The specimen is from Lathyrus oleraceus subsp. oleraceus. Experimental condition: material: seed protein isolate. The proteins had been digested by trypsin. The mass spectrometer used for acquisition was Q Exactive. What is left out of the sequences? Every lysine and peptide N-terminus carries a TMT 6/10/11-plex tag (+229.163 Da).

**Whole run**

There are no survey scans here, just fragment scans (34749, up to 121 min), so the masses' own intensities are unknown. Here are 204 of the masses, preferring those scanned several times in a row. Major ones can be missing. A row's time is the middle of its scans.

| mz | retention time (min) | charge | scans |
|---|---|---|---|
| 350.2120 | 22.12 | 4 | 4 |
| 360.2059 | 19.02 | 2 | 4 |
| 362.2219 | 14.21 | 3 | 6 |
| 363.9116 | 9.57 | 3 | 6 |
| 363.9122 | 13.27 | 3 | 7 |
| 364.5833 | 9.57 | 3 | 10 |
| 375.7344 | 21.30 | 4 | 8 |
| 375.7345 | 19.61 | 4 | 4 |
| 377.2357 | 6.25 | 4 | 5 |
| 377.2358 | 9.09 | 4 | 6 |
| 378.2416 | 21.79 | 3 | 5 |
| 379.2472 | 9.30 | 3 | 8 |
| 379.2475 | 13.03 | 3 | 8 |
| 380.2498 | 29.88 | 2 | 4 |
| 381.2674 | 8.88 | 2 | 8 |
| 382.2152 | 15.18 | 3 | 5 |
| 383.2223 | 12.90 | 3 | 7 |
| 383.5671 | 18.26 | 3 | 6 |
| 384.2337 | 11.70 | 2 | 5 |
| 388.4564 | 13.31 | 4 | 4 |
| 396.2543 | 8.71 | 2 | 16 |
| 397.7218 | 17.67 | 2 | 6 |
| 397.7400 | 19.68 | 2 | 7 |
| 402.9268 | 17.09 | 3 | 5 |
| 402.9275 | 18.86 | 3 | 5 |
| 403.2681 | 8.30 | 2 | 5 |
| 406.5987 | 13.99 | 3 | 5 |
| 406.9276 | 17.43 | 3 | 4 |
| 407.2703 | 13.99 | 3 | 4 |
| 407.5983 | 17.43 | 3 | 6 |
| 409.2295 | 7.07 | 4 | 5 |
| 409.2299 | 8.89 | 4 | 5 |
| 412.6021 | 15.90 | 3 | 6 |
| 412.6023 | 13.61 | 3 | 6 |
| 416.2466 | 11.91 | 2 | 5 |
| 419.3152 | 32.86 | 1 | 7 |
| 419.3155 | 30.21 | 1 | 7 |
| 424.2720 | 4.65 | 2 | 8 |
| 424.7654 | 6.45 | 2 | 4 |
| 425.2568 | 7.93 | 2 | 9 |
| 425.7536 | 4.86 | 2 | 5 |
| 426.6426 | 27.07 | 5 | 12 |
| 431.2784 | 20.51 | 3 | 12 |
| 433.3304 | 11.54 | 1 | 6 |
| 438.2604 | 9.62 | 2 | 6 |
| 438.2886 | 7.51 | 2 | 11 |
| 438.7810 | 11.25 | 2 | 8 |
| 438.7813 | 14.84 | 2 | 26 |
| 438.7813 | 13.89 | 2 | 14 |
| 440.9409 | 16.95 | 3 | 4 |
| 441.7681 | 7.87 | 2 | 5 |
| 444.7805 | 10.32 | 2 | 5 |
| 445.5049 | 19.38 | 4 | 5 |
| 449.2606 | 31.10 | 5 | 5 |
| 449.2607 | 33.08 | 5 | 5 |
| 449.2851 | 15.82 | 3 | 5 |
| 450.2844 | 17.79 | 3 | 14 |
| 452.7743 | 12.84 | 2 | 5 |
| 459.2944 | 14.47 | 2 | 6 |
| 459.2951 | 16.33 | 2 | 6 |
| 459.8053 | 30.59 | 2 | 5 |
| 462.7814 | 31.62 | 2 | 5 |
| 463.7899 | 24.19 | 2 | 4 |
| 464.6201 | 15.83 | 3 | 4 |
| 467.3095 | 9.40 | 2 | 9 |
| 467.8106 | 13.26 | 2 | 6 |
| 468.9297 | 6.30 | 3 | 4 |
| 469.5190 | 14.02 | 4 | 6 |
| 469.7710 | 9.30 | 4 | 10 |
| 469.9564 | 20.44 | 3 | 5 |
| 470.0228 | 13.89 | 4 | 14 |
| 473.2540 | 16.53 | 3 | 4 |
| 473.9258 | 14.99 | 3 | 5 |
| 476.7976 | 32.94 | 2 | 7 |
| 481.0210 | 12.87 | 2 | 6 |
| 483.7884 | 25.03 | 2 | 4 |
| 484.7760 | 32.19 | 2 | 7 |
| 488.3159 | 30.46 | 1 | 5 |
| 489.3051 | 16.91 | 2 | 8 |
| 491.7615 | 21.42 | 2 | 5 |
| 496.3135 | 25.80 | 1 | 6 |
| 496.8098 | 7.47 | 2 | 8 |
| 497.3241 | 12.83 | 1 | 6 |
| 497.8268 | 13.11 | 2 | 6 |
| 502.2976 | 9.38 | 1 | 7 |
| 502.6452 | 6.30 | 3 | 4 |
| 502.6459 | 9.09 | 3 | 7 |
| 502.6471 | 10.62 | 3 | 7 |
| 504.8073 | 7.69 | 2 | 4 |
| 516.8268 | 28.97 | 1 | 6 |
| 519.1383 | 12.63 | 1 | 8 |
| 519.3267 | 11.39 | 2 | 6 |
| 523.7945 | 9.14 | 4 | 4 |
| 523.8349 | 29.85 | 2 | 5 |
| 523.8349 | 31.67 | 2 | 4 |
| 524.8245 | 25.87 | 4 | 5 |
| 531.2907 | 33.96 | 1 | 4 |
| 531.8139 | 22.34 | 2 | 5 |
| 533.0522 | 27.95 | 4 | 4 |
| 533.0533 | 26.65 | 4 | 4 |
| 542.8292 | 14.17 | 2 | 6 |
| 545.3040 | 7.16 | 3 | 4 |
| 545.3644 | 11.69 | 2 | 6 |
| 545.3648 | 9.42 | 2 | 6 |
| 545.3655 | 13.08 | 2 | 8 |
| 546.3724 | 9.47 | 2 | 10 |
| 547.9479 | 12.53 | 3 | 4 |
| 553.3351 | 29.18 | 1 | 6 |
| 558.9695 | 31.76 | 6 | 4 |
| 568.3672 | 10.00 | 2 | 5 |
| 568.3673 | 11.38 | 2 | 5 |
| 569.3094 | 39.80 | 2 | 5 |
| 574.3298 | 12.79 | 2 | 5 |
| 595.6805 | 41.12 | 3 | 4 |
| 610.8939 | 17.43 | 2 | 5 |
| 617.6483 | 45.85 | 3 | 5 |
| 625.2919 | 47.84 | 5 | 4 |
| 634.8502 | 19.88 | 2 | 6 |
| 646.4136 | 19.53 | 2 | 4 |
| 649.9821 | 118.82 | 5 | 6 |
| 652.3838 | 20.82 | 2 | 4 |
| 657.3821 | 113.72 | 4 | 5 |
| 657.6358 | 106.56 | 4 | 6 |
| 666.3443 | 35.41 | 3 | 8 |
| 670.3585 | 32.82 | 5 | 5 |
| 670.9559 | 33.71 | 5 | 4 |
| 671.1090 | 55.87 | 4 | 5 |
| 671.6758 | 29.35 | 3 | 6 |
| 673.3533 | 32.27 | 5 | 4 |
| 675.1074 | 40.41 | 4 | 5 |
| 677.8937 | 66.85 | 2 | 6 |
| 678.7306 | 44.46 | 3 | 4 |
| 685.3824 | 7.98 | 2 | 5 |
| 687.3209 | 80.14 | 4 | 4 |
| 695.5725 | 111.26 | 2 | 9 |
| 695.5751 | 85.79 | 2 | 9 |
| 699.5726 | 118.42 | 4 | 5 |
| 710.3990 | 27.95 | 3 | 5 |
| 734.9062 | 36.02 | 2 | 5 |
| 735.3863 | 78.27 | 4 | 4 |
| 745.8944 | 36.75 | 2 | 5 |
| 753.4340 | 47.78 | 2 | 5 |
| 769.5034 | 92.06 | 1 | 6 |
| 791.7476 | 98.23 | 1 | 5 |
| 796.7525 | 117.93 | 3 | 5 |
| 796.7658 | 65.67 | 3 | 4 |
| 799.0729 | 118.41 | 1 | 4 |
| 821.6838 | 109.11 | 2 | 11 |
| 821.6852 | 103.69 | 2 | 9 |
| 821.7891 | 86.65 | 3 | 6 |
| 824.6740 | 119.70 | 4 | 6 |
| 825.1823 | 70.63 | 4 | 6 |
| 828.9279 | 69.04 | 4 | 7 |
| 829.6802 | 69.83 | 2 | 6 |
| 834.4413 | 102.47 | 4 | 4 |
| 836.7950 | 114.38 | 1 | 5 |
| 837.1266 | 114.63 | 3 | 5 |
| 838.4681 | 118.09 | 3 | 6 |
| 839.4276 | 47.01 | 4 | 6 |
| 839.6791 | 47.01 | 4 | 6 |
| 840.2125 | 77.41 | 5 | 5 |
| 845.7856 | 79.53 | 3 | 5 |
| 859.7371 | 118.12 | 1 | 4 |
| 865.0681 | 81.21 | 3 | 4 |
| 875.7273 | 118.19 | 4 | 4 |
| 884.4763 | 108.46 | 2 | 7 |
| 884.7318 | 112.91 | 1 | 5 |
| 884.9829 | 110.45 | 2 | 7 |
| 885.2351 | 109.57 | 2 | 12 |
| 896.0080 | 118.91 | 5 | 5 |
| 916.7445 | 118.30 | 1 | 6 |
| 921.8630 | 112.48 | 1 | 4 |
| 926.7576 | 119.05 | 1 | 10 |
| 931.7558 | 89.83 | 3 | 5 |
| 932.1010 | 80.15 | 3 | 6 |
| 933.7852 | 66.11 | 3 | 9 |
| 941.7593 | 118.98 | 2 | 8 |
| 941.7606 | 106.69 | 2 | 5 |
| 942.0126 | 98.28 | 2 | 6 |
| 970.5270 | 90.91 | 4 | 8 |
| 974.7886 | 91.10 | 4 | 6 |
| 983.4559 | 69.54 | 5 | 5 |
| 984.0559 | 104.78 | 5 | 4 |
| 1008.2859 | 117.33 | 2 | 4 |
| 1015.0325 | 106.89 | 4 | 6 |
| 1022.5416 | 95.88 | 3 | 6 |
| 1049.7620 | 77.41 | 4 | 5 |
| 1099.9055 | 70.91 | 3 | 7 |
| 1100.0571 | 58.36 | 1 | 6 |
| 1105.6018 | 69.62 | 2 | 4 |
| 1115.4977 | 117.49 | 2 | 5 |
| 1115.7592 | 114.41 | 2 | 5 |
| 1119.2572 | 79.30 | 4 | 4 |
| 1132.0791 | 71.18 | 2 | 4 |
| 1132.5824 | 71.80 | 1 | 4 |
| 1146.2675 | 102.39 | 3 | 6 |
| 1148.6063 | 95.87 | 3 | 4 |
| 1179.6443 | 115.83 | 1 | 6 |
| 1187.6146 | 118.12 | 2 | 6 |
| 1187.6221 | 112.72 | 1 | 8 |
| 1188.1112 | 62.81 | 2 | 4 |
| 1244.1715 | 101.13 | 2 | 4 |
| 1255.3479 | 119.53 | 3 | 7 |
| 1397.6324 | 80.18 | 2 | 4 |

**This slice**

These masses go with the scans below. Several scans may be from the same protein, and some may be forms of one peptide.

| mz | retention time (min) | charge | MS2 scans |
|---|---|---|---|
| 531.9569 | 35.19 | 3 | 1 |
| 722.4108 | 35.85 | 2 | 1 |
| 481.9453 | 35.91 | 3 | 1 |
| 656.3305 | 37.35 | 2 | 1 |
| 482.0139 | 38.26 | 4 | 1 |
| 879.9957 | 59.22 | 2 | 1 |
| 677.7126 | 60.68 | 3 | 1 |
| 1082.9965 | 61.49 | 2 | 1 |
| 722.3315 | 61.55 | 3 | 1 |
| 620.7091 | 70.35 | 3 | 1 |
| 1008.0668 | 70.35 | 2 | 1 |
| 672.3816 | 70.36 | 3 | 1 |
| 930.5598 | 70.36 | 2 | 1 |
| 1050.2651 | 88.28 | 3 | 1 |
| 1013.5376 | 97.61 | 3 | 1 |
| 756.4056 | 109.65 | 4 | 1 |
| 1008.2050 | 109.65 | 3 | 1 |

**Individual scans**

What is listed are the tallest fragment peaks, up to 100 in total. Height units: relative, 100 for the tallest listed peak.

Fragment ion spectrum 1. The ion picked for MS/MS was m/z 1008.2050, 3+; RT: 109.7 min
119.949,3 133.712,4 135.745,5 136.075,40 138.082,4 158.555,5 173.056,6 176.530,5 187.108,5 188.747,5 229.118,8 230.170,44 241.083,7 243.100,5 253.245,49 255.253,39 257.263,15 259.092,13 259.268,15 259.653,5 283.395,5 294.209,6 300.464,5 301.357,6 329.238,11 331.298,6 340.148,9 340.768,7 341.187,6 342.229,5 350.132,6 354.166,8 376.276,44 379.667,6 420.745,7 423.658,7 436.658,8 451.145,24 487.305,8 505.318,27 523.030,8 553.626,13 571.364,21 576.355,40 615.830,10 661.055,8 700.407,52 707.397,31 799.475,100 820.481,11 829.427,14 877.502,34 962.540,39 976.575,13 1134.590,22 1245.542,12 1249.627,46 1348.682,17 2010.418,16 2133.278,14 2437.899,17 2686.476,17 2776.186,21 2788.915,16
Proposed peptide: VLEEVYGDDVEELDVLVGLMAEK 99%
From: Alpha-dioxygenase PIOX (alphaDOX1, Q5GQ66)
Identified fragments:
799.475  b5
700.407  b4
376.276  y1
230.170  tag ion
576.355  y3
136.075  imm. Y
962.540  b6
877.502  y6
707.397  y4
505.318  y2
451.145  internal-YGDD
1134.590  b8
571.364  b3
1348.682  b10
259.092  internal-EE
976.575  y7
329.238  b1
820.481  y5
487.305  y2-H2O
229.118  internal-EV
241.083  internal-EE-H2O
173.056  internal-GD

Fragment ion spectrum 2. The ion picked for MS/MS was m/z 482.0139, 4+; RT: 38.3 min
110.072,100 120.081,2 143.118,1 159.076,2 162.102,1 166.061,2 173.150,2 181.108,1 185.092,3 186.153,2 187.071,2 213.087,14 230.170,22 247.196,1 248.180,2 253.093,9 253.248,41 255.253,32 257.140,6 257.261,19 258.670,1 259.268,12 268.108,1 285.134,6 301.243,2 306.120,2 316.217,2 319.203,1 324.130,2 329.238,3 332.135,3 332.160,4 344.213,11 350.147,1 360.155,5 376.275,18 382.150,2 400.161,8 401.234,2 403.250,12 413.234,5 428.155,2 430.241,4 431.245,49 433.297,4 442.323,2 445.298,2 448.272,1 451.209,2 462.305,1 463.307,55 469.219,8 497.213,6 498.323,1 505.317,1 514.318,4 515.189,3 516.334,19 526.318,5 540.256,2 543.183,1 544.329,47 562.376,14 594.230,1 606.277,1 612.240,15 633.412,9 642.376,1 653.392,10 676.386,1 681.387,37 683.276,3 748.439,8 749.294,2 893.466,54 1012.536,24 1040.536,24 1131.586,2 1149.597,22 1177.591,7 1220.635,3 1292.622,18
Proposed peptide: NSIHPDFHDAVSK 99%
From: Alpha-dioxygenase PIOX (alphaDOX1, Q5GQ66)
Identified fragments:
110.072  imm. H
463.307  y2
893.466  b6
431.245  b2
544.329  b3
681.387  b4
1012.536  a7
1040.536  b7
230.170  tag ion
1149.597  a8
516.334  a3
376.275  y1
1292.622  b9
612.240  internal-PDFHD
213.087  internal-PD
562.376  y3
403.250  a2
344.213  b1
653.392  a4
633.412  y4
253.093  internal-HD
748.439  y5
400.161  internal-DFH
1177.591  b8
497.213  internal-HPDF
257.140  internal-FH-CO
285.134  internal-FH
360.155  internal-PDF
526.318  b3-H2O
413.234  b2-H2O
515.189  internal-DFHD
185.092  internal-PD-CO
683.276  internal-PDFHDA
120.081  imm. F
324.130  internal-HDA
187.071  internal-DA
159.076  internal-DA-CO
316.217  a1
445.298  y2-H2O
350.147  internal-HPD

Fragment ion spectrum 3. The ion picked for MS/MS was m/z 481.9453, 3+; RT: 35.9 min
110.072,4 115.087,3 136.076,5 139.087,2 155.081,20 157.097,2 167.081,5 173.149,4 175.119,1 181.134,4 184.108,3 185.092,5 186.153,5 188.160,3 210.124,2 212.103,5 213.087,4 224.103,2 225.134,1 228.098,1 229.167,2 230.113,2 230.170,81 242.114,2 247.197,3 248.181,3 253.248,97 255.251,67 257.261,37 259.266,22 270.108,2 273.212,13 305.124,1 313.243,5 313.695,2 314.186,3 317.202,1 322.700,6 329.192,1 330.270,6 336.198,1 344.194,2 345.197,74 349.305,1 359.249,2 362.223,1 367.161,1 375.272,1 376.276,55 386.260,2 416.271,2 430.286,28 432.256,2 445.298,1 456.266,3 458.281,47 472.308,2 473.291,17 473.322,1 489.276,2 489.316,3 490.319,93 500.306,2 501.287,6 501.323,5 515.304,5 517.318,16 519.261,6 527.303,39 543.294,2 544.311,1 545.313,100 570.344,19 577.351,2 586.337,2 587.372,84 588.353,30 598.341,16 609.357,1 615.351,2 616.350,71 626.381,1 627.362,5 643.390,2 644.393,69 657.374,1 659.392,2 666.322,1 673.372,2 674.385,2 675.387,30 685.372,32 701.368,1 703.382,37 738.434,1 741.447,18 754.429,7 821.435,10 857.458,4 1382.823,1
Proposed peptide: DISASPGPNK 99%
From: Alpha-dioxygenase PIOX (alphaDOX1, Q5GQ66)
Identified fragments:
545.313  b3
490.319  y2
587.372  y3
230.170  tag ion
345.197  b1
616.350  b4
644.393  y4
376.276  y1
458.281  b2
527.303  b3-H2O
703.382  b5
685.372  b5-H2O
675.387  a5
588.353  a4
430.286  a2
155.081  internal-PG
570.344  y3-NH3
741.447  y5
473.291  y2-NH3
517.318  a3
598.341  b4-H2O
322.700  y4^2+
167.081  internal-SP-H2O
212.103  internal-PN
185.092  internal-SP
627.362  y4-NH3
857.458  b7
314.186  y4-NH3^2+
184.108  internal-PN-CO
157.097  internal-SP-CO
224.103  internal-SPG-H2O
472.308  y2-H2O
242.114  internal-SPG
359.249  y1-NH3
317.202  a1
626.381  y4-H2O

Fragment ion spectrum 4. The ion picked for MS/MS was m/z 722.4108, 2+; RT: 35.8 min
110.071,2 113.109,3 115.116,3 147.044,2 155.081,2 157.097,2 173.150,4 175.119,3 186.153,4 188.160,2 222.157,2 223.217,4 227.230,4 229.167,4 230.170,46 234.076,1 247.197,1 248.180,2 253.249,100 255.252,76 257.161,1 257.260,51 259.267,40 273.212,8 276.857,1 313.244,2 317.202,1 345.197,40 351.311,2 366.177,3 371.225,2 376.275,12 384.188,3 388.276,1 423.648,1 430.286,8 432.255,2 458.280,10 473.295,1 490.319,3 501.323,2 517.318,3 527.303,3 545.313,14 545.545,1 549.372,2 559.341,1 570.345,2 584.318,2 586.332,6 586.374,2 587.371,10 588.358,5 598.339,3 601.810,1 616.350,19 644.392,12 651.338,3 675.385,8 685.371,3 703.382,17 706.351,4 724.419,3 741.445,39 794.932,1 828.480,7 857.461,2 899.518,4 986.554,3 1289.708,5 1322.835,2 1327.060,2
Same neutral mass as scan 3, in a different charge state and at about the same time. Shared peaks include that scan's b4, b5, b7, y1, y2, y3, y4 and y5.
Proposed peptide: DISASPGPNK 90%
From: Alpha-dioxygenase PIOX (alphaDOX1, Q5GQ66)
Identified fragments:
230.170  tag ion
345.197  b1
741.445  y5
616.350  b4
703.382  b5
545.313  b3
644.392  y4
376.275  y1
458.280  b2
587.371  y3
430.286  a2
675.385  a5
828.480  y6
588.358  a4
899.518  y7
527.303  b3-H2O
490.319  y2
598.339  b4-H2O
517.318  a3
986.554  y8
685.371  b5-H2O
366.177  internal-PGPN
724.419  y5-NH3
857.461  b7
570.345  y3-NH3
371.225  y5^2+
473.295  y2-NH3
317.202  a1

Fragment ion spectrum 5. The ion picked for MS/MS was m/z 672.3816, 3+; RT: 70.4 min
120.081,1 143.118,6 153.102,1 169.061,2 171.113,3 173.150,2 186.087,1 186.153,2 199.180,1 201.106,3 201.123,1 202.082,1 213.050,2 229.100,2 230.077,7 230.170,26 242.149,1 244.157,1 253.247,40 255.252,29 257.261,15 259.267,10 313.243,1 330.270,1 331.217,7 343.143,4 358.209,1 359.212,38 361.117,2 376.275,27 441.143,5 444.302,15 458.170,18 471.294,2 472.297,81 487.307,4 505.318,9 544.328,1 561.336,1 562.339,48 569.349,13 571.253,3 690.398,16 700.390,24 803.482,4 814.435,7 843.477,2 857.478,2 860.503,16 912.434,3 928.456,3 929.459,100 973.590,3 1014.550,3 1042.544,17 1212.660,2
Proposed peptide: EIPMNDLIGLQGEK 99%
From: Alpha-dioxygenase PIOX (alphaDOX1, Q5GQ66)
Identified fragments:
929.459  b6
472.297  b2
562.339  y3
359.212  b1
376.275  y1
230.170  tag ion
700.390  b4
458.170  internal-PMND
1042.544  b7
860.503  y6
690.398  y4
444.302  a2
569.349  b3
505.318  y2
814.435  b5
331.217  a1
230.077  internal-ND
143.118  internal-IG-CO
487.307  y2-H2O
803.482  y5
343.143  internal-PMN
171.113  internal-IG
973.590  y7
571.253  internal-PMNDL
912.434  b6-NH3
201.106  internal-PM-CO
1014.550  a7
229.100  internal-PM
843.477  y6-NH3
361.117  internal-MND
544.328  y3-H2O
242.149  internal-LQ
202.082  internal-ND-CO
244.157  y2-H2O^2+
186.087  internal-QG

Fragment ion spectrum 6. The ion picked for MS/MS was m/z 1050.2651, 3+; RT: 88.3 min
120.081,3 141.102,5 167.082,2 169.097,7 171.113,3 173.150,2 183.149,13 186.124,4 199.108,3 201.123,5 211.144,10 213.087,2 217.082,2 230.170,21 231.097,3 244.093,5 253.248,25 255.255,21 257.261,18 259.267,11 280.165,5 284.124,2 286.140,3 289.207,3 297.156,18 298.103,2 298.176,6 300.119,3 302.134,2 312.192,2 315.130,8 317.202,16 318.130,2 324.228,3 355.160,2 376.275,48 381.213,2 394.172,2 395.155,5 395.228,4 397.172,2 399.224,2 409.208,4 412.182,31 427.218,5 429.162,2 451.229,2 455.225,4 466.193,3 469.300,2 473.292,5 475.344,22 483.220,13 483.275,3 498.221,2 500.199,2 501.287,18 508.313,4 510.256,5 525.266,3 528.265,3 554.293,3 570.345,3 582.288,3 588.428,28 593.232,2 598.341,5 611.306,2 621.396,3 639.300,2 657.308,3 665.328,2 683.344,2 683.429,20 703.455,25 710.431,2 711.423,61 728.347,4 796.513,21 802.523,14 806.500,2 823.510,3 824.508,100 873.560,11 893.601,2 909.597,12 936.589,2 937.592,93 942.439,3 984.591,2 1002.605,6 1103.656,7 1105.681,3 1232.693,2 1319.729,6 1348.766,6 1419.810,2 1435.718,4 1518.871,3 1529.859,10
Proposed peptide: SPSPLLLPAQDAVTPLSETEAVDLVK 99%
From: Proteasome subunit beta (KIW84_057504, A0A9D4X3D1)
Identified fragments:
824.508  b6
937.592  b7
711.423  b5
376.275  y1
412.182  internal-PAQD
588.428  y3
703.455  y4
475.344  y2
796.513  a6
230.170  tag ion
683.429  a5
501.287  b3
297.156  internal-PAQ
317.202  b1
802.523  y5
183.149  internal-PL-CO
483.220  internal-PAQDA
909.597  a7
873.560  y6
1529.859  y12
211.144  internal-PL
315.130  internal-AQD
169.097  internal-PA
1103.656  y8
1319.729  y10
298.176  internal-SPL
1348.766  b11
1002.605  y7
598.341  b4
427.218  internal-PLSE
244.093  internal-QD
201.123  internal-VT
473.292  a3
280.165  internal-SPL-H2O
141.102  internal-PA-CO
508.313  internal-PSPLL
395.228  internal-PSPL
1105.681  b9
621.396  internal-PSPLLL
324.228  internal-PLL
483.275  b3-H2O
289.207  a1
582.288  internal-PAQDAV
528.265  internal-PLSET
300.119  internal-SET-H2O
171.113  internal-AV
657.308  internal-PLSETE
1518.871  b13
570.345  a4
231.097  internal-ET
199.108  internal-TP
286.140  internal-DAV
284.124  internal-TEA-H2O
302.134  internal-TEA
806.500  b6-H2O
1419.810  b12
217.082  internal-SE
312.192  internal-TPL
1232.693  y9
984.591  y7-H2O
399.224  internal-TPLS
213.087  internal-ET-H2O
318.130  internal-SET

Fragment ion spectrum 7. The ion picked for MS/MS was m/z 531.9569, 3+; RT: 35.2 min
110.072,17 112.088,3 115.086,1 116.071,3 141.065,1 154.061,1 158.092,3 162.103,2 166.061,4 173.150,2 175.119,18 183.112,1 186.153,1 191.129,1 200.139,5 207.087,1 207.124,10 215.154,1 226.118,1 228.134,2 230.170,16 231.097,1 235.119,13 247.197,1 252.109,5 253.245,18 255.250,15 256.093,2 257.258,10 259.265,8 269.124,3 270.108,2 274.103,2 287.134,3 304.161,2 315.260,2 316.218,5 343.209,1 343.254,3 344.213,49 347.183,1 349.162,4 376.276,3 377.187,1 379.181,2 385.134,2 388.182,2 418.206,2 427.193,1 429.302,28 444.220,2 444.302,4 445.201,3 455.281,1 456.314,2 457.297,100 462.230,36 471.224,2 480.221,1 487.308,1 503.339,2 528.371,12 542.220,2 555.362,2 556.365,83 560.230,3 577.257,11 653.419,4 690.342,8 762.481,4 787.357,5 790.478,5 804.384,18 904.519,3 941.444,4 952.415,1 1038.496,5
Proposed peptide: NLVPHNIDGTER 99%
From: Alpha-dioxygenase PIOX (alphaDOX1, Q5GQ66)
Identified fragments:
457.297  b2
556.365  b3
344.213  b1
462.230  y4
429.302  a2
804.384  y7
175.119  y1
110.072  imm. H
230.170  tag ion
235.119  internal-PH
528.371  a3
577.257  y5
207.124  internal-PH-CO
690.342  y6
316.218  a1
1038.496  y9
790.478  b5
787.357  y7-NH3
252.109  internal-HN
200.139  internal-NI-CO
762.481  a5
653.419  b4
941.444  y8
349.162  internal-PHN
560.230  y5-NH3
158.092  y1-NH3
287.134  y2-NH3
904.519  b6
445.201  y4-NH3
112.088  imm. R-NH3
444.220  y4-H2O
256.093  internal-DGT-H2O
228.134  internal-NI
471.224  y8^2+
304.161  y2
388.182  y3-NH3
274.103  internal-DGT
231.097  internal-TE
480.221  internal-HNID

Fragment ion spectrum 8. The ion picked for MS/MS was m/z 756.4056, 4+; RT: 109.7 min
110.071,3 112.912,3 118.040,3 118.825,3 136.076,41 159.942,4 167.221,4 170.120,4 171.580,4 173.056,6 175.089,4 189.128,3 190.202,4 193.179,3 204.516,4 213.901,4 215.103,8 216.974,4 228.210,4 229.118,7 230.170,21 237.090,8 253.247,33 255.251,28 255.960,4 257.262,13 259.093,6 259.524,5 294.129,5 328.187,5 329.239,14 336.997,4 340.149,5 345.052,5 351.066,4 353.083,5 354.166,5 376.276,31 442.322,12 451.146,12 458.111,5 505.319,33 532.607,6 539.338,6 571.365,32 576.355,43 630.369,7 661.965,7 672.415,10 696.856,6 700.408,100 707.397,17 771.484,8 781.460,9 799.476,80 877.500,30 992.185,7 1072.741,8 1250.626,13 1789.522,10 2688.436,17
The same neutral mass as scan 1, at another charge and at about the same time. Recurring here: that scan's b3, b4, b5, y1, y2, y3, y4 and y6.
Proposed peptide: VLEEVYGDDVEELDVLVGLMAEK 90%
From: Alpha-dioxygenase PIOX (alphaDOX1, Q5GQ66)
Identified fragments:
700.408  b4
799.476  b5
576.355  y3
136.076  imm. Y
505.319  y2
571.365  b3
376.276  y1
877.500  y6
230.170  tag ion
707.397  y4
329.239  b1
442.322  b2
451.146  internal-YGDD
672.415  a4
781.460  b5-H2O
215.103  internal-DV
771.484  a5
229.118  internal-EV
259.093  internal-EE
173.056  internal-GD
328.187  internal-LDV

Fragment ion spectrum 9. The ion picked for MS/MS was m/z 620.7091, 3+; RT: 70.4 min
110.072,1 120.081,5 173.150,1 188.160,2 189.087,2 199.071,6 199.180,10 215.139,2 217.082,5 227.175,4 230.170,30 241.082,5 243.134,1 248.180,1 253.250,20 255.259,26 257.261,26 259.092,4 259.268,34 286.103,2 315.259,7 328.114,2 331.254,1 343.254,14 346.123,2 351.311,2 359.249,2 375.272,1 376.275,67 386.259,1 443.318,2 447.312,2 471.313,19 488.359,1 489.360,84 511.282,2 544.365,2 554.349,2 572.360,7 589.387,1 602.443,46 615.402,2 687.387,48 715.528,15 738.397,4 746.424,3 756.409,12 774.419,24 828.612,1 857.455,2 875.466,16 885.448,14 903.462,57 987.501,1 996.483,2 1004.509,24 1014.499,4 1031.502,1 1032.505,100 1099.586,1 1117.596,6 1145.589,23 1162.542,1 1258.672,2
Proposed peptide: IQTDSEELLIIK 99%
From: Protein CutA, chloroplastic (KIW84_051568, A0A9D4WMZ9)
Identified fragments:
1032.505  b7
489.360  y2
376.275  y1
903.462  b6
687.387  b4
602.443  y3
230.170  tag ion
774.419  b5
1004.509  a7
1145.589  b8
471.313  b2
875.466  a6
715.528  y4
885.448  b6-H2O
343.254  b1
756.409  b5-H2O
199.180  internal-LL-CO
315.259  a1
572.360  b3
199.071  internal-TD-H2O
1117.596  a8
217.082  internal-TD
241.082  internal-EE-H2O
1014.499  b7-H2O
259.092  internal-EE
227.175  internal-LL
746.424  a5
554.349  b3-H2O
1258.672  b9
189.087  internal-TD-CO
328.114  internal-SEE-H2O
544.365  a3
359.249  y1-NH3
215.139  internal-EL-CO
443.318  a2
346.123  internal-SEE
828.612  y5
243.134  internal-EL

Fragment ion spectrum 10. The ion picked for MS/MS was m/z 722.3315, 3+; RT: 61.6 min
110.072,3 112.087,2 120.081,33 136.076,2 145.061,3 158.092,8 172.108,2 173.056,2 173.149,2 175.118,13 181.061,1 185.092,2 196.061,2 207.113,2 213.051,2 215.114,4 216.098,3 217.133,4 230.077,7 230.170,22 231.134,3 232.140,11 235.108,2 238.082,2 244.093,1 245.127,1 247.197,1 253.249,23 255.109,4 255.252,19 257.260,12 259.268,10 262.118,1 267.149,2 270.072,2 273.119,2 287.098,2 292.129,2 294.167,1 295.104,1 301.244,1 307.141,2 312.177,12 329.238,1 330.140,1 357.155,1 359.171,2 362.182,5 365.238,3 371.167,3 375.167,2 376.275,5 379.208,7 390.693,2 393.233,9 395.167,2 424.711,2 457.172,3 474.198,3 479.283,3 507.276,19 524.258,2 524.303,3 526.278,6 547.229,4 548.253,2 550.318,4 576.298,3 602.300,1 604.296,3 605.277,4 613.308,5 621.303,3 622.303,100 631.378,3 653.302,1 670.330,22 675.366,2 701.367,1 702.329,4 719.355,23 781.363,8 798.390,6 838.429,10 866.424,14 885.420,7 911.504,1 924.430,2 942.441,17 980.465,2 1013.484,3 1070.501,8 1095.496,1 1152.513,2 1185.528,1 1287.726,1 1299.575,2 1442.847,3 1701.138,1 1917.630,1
Proposed peptide: YNDPFNDGAGSQGSFFGR 99%
From: Alpha-dioxygenase PIOX (alphaDOX1, Q5GQ66)
Identified fragments:
622.303  b3
120.081  imm. F
719.355  b4
230.170  tag ion
670.330  y6
507.276  b2
942.441  y9
866.424  b5
175.118  y1
232.140  y2
838.429  a5
393.233  b1
1070.501  y11
781.363  y7-NH3
158.092  y1-NH3
885.420  y8
379.208  y3
230.077  internal-ND
526.278  y4
798.390  y7
362.182  y3-NH3
613.308  y5
215.114  y2-NH3
702.329  b4-NH3
217.133  internal-PF-CO
255.109  internal-GSQ-H2O
605.277  b3-NH3
365.238  a1
216.098  internal-SQ
1013.484  y10
604.296  b3-H2O
145.061  internal-GS
474.198  internal-NDPF
479.283  a2
287.098  internal-NDG
112.087  imm. R-NH3
136.076  imm. Y
292.129  internal-GSF
235.108  internal-SF
359.171  internal-PFN
1152.513  b8
207.113  internal-SF-CO
924.430  y9-H2O
390.693  y7-H2O^2+
273.119  internal-GSQ
173.056  internal-DG
1299.575  y13
980.465  b6
1095.496  b7
653.302  y6-NH3
262.118  internal-FN
245.127  internal-PF
1185.528  y12
330.140  internal-GSQG
244.093  internal-DGA

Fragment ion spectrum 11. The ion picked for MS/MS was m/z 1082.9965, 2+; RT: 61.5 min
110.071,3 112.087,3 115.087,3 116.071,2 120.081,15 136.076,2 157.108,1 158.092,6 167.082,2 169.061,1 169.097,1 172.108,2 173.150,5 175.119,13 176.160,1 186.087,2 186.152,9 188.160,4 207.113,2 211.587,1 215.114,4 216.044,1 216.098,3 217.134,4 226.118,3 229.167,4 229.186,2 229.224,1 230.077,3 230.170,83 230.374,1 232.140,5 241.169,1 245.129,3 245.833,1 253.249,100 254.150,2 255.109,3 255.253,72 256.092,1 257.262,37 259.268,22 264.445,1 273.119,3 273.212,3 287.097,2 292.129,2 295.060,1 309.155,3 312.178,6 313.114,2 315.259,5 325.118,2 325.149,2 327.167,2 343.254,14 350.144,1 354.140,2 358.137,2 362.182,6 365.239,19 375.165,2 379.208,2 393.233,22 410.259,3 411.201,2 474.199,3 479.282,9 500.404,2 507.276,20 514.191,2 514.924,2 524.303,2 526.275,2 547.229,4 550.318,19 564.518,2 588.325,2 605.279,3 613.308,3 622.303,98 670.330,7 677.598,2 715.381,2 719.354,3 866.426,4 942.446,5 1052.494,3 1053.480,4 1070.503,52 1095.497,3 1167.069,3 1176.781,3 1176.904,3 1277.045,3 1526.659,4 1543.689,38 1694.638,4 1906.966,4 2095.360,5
The same neutral mass as scan 10, in a different charge state and at about the same time. Recurring here: that scan's y1, y2, y3, y4, y5, y6, y9 and y11.
Proposed peptide: YNDPFNDGAGSQGSFFGR 99%
From: Alpha-dioxygenase PIOX (alphaDOX1, Q5GQ66)
Identified fragments:
622.303  b3
230.170  tag ion
1070.503  y11
1543.689  y15
393.233  b1
507.276  b2
365.239  a1
120.081  imm. F
175.119  y1
479.282  a2
670.330  y6
362.182  y3-NH3
158.092  y1-NH3
232.140  y2
942.446  y9
215.114  y2-NH3
217.134  internal-PF-CO
1053.480  y11-NH3
1526.659  y15-NH3
866.426  b5
255.109  internal-GSQ-H2O
1095.497  b7
216.098  internal-SQ
1052.494  y11-H2O
112.087  imm. R-NH3
613.308  y5
273.119  internal-GSQ
230.077  internal-ND
719.354  b4
474.199  internal-NDPF
605.279  b3-NH3
245.129  internal-PF
526.275  y4
292.129  internal-GSF
379.208  y3
136.076  imm. Y
186.087  internal-QG
358.137  internal-NDGA
287.097  internal-NDG
157.108  y1-H2O

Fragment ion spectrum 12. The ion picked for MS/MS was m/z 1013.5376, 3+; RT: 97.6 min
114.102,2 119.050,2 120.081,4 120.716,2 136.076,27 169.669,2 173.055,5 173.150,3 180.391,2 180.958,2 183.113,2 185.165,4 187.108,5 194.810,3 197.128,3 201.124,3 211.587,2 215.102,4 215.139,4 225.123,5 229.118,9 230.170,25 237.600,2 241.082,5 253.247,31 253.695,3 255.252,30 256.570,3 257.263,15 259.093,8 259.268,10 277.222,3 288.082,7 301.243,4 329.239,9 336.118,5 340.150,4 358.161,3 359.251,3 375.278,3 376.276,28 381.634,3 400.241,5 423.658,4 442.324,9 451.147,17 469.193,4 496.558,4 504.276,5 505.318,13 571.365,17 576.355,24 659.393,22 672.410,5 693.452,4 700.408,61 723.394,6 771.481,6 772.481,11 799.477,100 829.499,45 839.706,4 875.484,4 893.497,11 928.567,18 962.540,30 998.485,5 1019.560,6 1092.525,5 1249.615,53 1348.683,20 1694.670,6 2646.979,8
Relative to scan 8, this peptide measures about 16.00 Da heavier. Recurring here: scan 8's b1, b2, b3, b4, b5, y1, y2 and y3. Shifted by that mass: that scan's y4 to 723.394, y6 to 893.497.
Proposed peptide: VLEEVYGDDVEELDVLVGLM[Oxidation]AEK 99%
From: Alpha-dioxygenase PIOX (alphaDOX1, Q5GQ66)
Identified fragments:
799.477  b5
700.408  b4
1249.615  b9
829.499  y6-CH4SO
962.540  b6
376.276  y1
136.076  imm. Y
230.170  tag ion
576.355  y3
659.393  y4-CH4SO
1348.683  b10
928.567  y7-CH4SO
571.365  b3
451.147  internal-YGDD
505.318  y2
772.481  y5-CH4SO
893.497  y6
229.118  internal-EV
442.324  b2
329.239  b1
259.093  internal-EE
288.082  internal-GDD
771.481  a5
723.394  y4
1019.560  b7
187.108  internal-DV-CO
336.118  internal-YGD
241.082  internal-EE-H2O
173.055  internal-GD
672.410  a4
301.243  a1
875.484  y6-H2O
340.150  internal-EEV-H2O
215.102  internal-DV
358.161  internal-EEV
359.251  y1-NH3
201.124  internal-EV-CO

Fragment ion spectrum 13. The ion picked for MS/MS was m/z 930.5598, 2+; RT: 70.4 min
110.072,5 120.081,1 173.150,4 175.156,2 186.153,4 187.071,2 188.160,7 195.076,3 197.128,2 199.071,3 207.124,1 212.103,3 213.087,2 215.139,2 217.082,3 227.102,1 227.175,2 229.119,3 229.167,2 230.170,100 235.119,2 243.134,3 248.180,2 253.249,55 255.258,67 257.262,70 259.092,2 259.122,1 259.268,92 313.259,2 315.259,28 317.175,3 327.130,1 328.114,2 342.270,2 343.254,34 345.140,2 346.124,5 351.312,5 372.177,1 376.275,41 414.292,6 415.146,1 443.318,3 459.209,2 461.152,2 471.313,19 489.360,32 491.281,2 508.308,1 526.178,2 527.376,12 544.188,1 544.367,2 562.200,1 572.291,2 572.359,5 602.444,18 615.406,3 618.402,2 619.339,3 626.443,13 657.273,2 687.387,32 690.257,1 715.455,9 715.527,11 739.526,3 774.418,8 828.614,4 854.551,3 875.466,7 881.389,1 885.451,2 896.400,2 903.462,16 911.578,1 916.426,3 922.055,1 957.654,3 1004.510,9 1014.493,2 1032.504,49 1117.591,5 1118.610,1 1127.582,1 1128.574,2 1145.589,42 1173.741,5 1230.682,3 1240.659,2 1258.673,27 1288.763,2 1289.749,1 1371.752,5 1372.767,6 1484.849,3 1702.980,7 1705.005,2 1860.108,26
Same neutral mass as scan 9, at another charge and at about the same time. Shared peaks include scan 9's b7, b8, b9, y1, y2, y3, y4 and y5.
Proposed peptide: IQTDSEELLIIK 99%
From: Protein CutA, chloroplastic (KIW84_051568, A0A9D4WMZ9)
Identified fragments:
230.170  tag ion
1032.504  b7
1145.589  b8
376.275  y1
343.254  b1
489.360  y2
687.387  b4
315.259  a1
1258.673  b9
1860.108  parent
471.313  b2
602.444  y3
903.462  b6
715.527  y4
1004.510  a7
774.418  b5
875.466  a6
1372.767  y10-NH3
572.359  b3
1371.752  b10
346.124  internal-SEE
1117.591  a8
828.614  y5
443.318  a2
217.082  internal-TD
957.654  y6
243.134  internal-EL
1230.682  a9
1484.849  b11
199.071  internal-TD-H2O
459.209  internal-SEEL
1014.493  b7-H2O
227.175  internal-LL
1240.659  b9-H2O
259.092  internal-EE
544.367  a3
328.114  internal-SEE-H2O
461.152  internal-DSEE
885.451  b6-H2O
1288.763  y9
345.140  internal-QTD
215.139  internal-EL-CO
327.130  internal-QTD-H2O
1127.582  b8-H2O
372.177  internal-EEL

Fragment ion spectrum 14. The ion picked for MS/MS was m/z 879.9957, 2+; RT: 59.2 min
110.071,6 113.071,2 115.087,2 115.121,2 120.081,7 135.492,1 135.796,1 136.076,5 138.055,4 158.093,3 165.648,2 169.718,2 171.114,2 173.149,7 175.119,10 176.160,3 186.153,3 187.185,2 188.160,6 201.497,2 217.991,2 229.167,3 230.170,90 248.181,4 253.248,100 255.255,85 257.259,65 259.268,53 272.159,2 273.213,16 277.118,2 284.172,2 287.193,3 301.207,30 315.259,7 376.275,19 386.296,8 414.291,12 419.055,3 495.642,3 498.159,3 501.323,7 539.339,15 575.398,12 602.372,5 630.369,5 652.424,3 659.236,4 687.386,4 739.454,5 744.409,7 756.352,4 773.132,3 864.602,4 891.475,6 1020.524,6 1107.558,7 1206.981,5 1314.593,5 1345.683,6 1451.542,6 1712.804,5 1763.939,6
Proposed peptide: AISEGGFESLYK 90%
From: GRAM domain-containing protein (KIW84_033158, A0A9D5B3C0)
Identified fragments:
230.170  tag ion
301.207  b1
376.275  y1
273.213  a1
539.339  y2
414.291  b2
386.296  a2
501.323  b3
744.409  b6
1107.558  b9
120.081  imm. F
1345.683  y10
891.475  b7
1020.524  b8
630.369  b4
739.454  y4
136.076  imm. Y
602.372  a4
687.386  b5
652.424  y3

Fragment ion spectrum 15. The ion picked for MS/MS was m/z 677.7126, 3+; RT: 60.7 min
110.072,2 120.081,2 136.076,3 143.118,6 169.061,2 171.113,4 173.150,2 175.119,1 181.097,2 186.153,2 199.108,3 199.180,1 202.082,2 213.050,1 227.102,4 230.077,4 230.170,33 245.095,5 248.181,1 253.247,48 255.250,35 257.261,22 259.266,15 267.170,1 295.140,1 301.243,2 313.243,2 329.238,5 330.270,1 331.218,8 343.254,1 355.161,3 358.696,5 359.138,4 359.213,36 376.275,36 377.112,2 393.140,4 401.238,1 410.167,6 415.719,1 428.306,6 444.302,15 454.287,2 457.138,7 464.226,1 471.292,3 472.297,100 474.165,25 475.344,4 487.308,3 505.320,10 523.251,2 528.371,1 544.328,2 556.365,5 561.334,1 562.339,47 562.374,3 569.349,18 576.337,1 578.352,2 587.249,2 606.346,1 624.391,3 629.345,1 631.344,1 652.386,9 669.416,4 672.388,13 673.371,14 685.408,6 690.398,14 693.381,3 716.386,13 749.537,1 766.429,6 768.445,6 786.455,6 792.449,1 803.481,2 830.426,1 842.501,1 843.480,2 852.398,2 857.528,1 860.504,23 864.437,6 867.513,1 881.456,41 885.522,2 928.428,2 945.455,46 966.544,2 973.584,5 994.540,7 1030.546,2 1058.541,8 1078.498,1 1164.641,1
Compared with scan 5, this peptide measures about 15.99 Da heavier. Recurring here: scan 5's b3, y1, y2, y3, y4, y5, y6 and y7. Shifted by that mass: that scan's b4 to 716.386, b5 to 830.426, b6 to 945.455, b7 to 1058.541.
Proposed peptide: EIPM[Oxidation]NDLIGLQGEK 99%
From: Alpha-dioxygenase PIOX (alphaDOX1, Q5GQ66)
Identified fragments:
472.297  b2
562.339  y3
945.455  b6
881.456  b6-CH4SO
359.213  b1
376.275  y1
230.170  tag ion
474.165  internal-PM[Oxidation]ND
860.504  y6
569.349  b3
444.302  a2
690.398  y4
673.371  y4-NH3
716.386  b4
672.388  y4-H2O
505.320  y2
652.386  b4-CH4SO
331.218  a1
1058.541  b7
994.540  b7-CH4SO
786.455  y5-NH3
766.429  b5-CH4SO
143.118  internal-IG-CO
973.584  y7
245.095  internal-PM[Oxidation]
230.077  internal-ND
171.113  internal-IG
359.138  internal-PM[Oxidation]N
487.308  y2-H2O
803.481  y5
587.249  internal-PM[Oxidation]NDL
454.287  b2-H2O
377.112  internal-M[Oxidation]ND
1030.546  a7
928.428  b6-NH3
202.082  internal-ND-CO
544.328  y3-H2O
843.480  y6-NH3
830.426  b5
1164.641  b9-CH4SO
842.501  y6-H2O

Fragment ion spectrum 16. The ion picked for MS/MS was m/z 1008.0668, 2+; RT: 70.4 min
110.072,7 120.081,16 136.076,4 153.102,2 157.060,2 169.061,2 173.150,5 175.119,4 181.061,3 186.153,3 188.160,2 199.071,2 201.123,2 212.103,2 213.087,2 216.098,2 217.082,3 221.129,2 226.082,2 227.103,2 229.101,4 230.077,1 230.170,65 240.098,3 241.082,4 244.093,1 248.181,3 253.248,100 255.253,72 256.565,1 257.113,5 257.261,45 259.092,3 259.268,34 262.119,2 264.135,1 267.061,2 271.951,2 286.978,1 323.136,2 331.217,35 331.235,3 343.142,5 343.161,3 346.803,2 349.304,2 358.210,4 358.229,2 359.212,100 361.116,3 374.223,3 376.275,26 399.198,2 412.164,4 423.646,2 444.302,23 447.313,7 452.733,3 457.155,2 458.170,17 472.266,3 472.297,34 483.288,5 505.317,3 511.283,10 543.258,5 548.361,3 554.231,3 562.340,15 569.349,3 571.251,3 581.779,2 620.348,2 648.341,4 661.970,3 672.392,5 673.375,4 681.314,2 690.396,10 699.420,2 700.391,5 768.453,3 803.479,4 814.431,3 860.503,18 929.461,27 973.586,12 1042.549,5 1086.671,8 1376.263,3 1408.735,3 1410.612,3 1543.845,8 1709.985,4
Same neutral mass as scan 5, at another charge and at about the same time. The peaks in common include scan 5's b7, y1, y2, y3, y4, y5, y6 and y7.
Proposed peptide: EIPMNDLIGLQGEK 99%
From: Alpha-dioxygenase PIOX (alphaDOX1, Q5GQ66)
Identified fragments:
359.212  b1
230.170  tag ion
331.217  a1
472.297  b2
929.461  b6
376.275  y1
444.302  a2
860.503  y6
458.170  internal-PMND
562.340  y3
973.586  y7
690.396  y4
1086.671  y8
1543.845  y12
1042.549  b7
672.392  y4-H2O
343.142  internal-PMN
700.391  b4
673.375  y4-NH3
803.479  y5
814.431  b5
505.317  y2
361.116  internal-MND
343.161  internal-NDL
569.349  b3
571.251  internal-PMNDL

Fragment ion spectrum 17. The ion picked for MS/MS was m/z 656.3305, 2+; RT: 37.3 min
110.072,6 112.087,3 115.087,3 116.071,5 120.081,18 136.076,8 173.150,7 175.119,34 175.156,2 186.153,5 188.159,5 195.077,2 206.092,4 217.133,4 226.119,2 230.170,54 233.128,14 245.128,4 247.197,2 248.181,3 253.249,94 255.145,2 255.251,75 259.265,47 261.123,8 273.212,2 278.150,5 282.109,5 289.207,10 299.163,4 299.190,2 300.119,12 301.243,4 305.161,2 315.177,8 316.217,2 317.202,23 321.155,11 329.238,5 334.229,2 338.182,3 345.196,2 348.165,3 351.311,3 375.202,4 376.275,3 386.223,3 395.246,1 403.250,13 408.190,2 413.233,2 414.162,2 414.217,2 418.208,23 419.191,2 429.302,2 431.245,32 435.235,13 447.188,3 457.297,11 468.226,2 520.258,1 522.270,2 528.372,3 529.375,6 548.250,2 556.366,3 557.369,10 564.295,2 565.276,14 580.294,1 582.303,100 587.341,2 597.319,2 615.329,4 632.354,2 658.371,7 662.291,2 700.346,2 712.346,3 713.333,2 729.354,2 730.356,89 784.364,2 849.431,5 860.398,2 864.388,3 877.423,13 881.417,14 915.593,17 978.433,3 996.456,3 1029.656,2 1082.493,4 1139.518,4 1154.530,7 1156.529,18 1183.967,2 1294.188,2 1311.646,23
Proposed peptide: SNPSDFPYR 99%
From: Alpha-dioxygenase PIOX (alphaDOX1, Q5GQ66)
Identified fragments:
582.303  y4
730.356  b5
230.170  tag ion
175.119  y1
431.245  b2
1311.646  parent
418.208  y3-NH3
317.202  b1
120.081  imm. F
233.128  internal-PY-CO
565.276  y4-NH3
881.417  y7
403.250  a2
877.423  b6
435.235  y3
300.119  internal-PSD
321.155  y2-NH3
289.207  a1
261.123  internal-PY
136.076  imm. Y
849.431  a6
282.109  internal-PSD-H2O
245.128  internal-FP
615.329  b4
217.133  internal-FP-CO
112.087  imm. R-NH3
338.182  y2
712.346  b5-H2O
978.433  y8-NH3
447.188  internal-PSDF
864.388  y7-NH3
413.233  b2-H2O
564.295  y4-H2O
713.333  b5-NH3
414.217  b2-NH3
414.162  internal-NPSD
860.398  b6-NH3
597.319  b4-H2O
784.364  y6
408.190  internal-FPY

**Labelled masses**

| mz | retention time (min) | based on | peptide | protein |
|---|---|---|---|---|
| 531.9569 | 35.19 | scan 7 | NLVPHNIDGTER | alphaDOX1 |
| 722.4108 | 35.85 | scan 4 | DISASPGPNK | alphaDOX1 |
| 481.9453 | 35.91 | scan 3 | DISASPGPNK | alphaDOX1 |
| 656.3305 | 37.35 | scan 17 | SNPSDFPYR | alphaDOX1 |
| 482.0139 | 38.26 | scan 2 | NSIHPDFHDAVSK | alphaDOX1 |
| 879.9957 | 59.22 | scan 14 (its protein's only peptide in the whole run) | AISEGGFESLYK | GRAM domain-containing protein (A0A9D5B3C0) (rests on one peptide) |
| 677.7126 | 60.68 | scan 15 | EIPM[Oxidation]NDLIGLQGEK | alphaDOX1 |
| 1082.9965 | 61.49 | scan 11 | YNDPFNDGAGSQGSFFGR | alphaDOX1 |
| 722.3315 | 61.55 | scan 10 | YNDPFNDGAGSQGSFFGR | alphaDOX1 |
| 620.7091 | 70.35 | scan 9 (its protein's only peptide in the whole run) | IQTDSEELLIIK | Protein CutA, chloroplastic (A0A9D4WMZ9) (rests on one peptide) |
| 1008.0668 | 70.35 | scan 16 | EIPMNDLIGLQGEK | alphaDOX1 |
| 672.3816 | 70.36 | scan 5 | EIPMNDLIGLQGEK | alphaDOX1 |
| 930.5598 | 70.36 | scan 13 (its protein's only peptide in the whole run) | IQTDSEELLIIK | Protein CutA, chloroplastic (A0A9D4WMZ9) (rests on one peptide) |
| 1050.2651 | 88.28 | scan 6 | SPSPLLLPAQDAVTPLSETEAVDLVK | Proteasome subunit beta (A0A9D4X3D1) |
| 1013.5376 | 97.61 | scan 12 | VLEEVYGDDVEELDVLVGLM[Oxidation]AEK | alphaDOX1 |
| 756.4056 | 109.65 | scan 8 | VLEEVYGDDVEELDVLVGLMAEK | alphaDOX1 |
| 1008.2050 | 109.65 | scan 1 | VLEEVYGDDVEELDVLVGLMAEK | alphaDOX1 |

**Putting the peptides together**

- Scans 1, 2, 3, 4, 5, 7, 8, 10, 11, 12, 15, 16 and 17: 7 peptides of Alpha-dioxygenase PIOX (alphaDOX1, Q5GQ66). These scans cover residues 19-31, 88-96, 102-119, 404-413, 420-433, 466-477 and 526-548 of its 643 residues.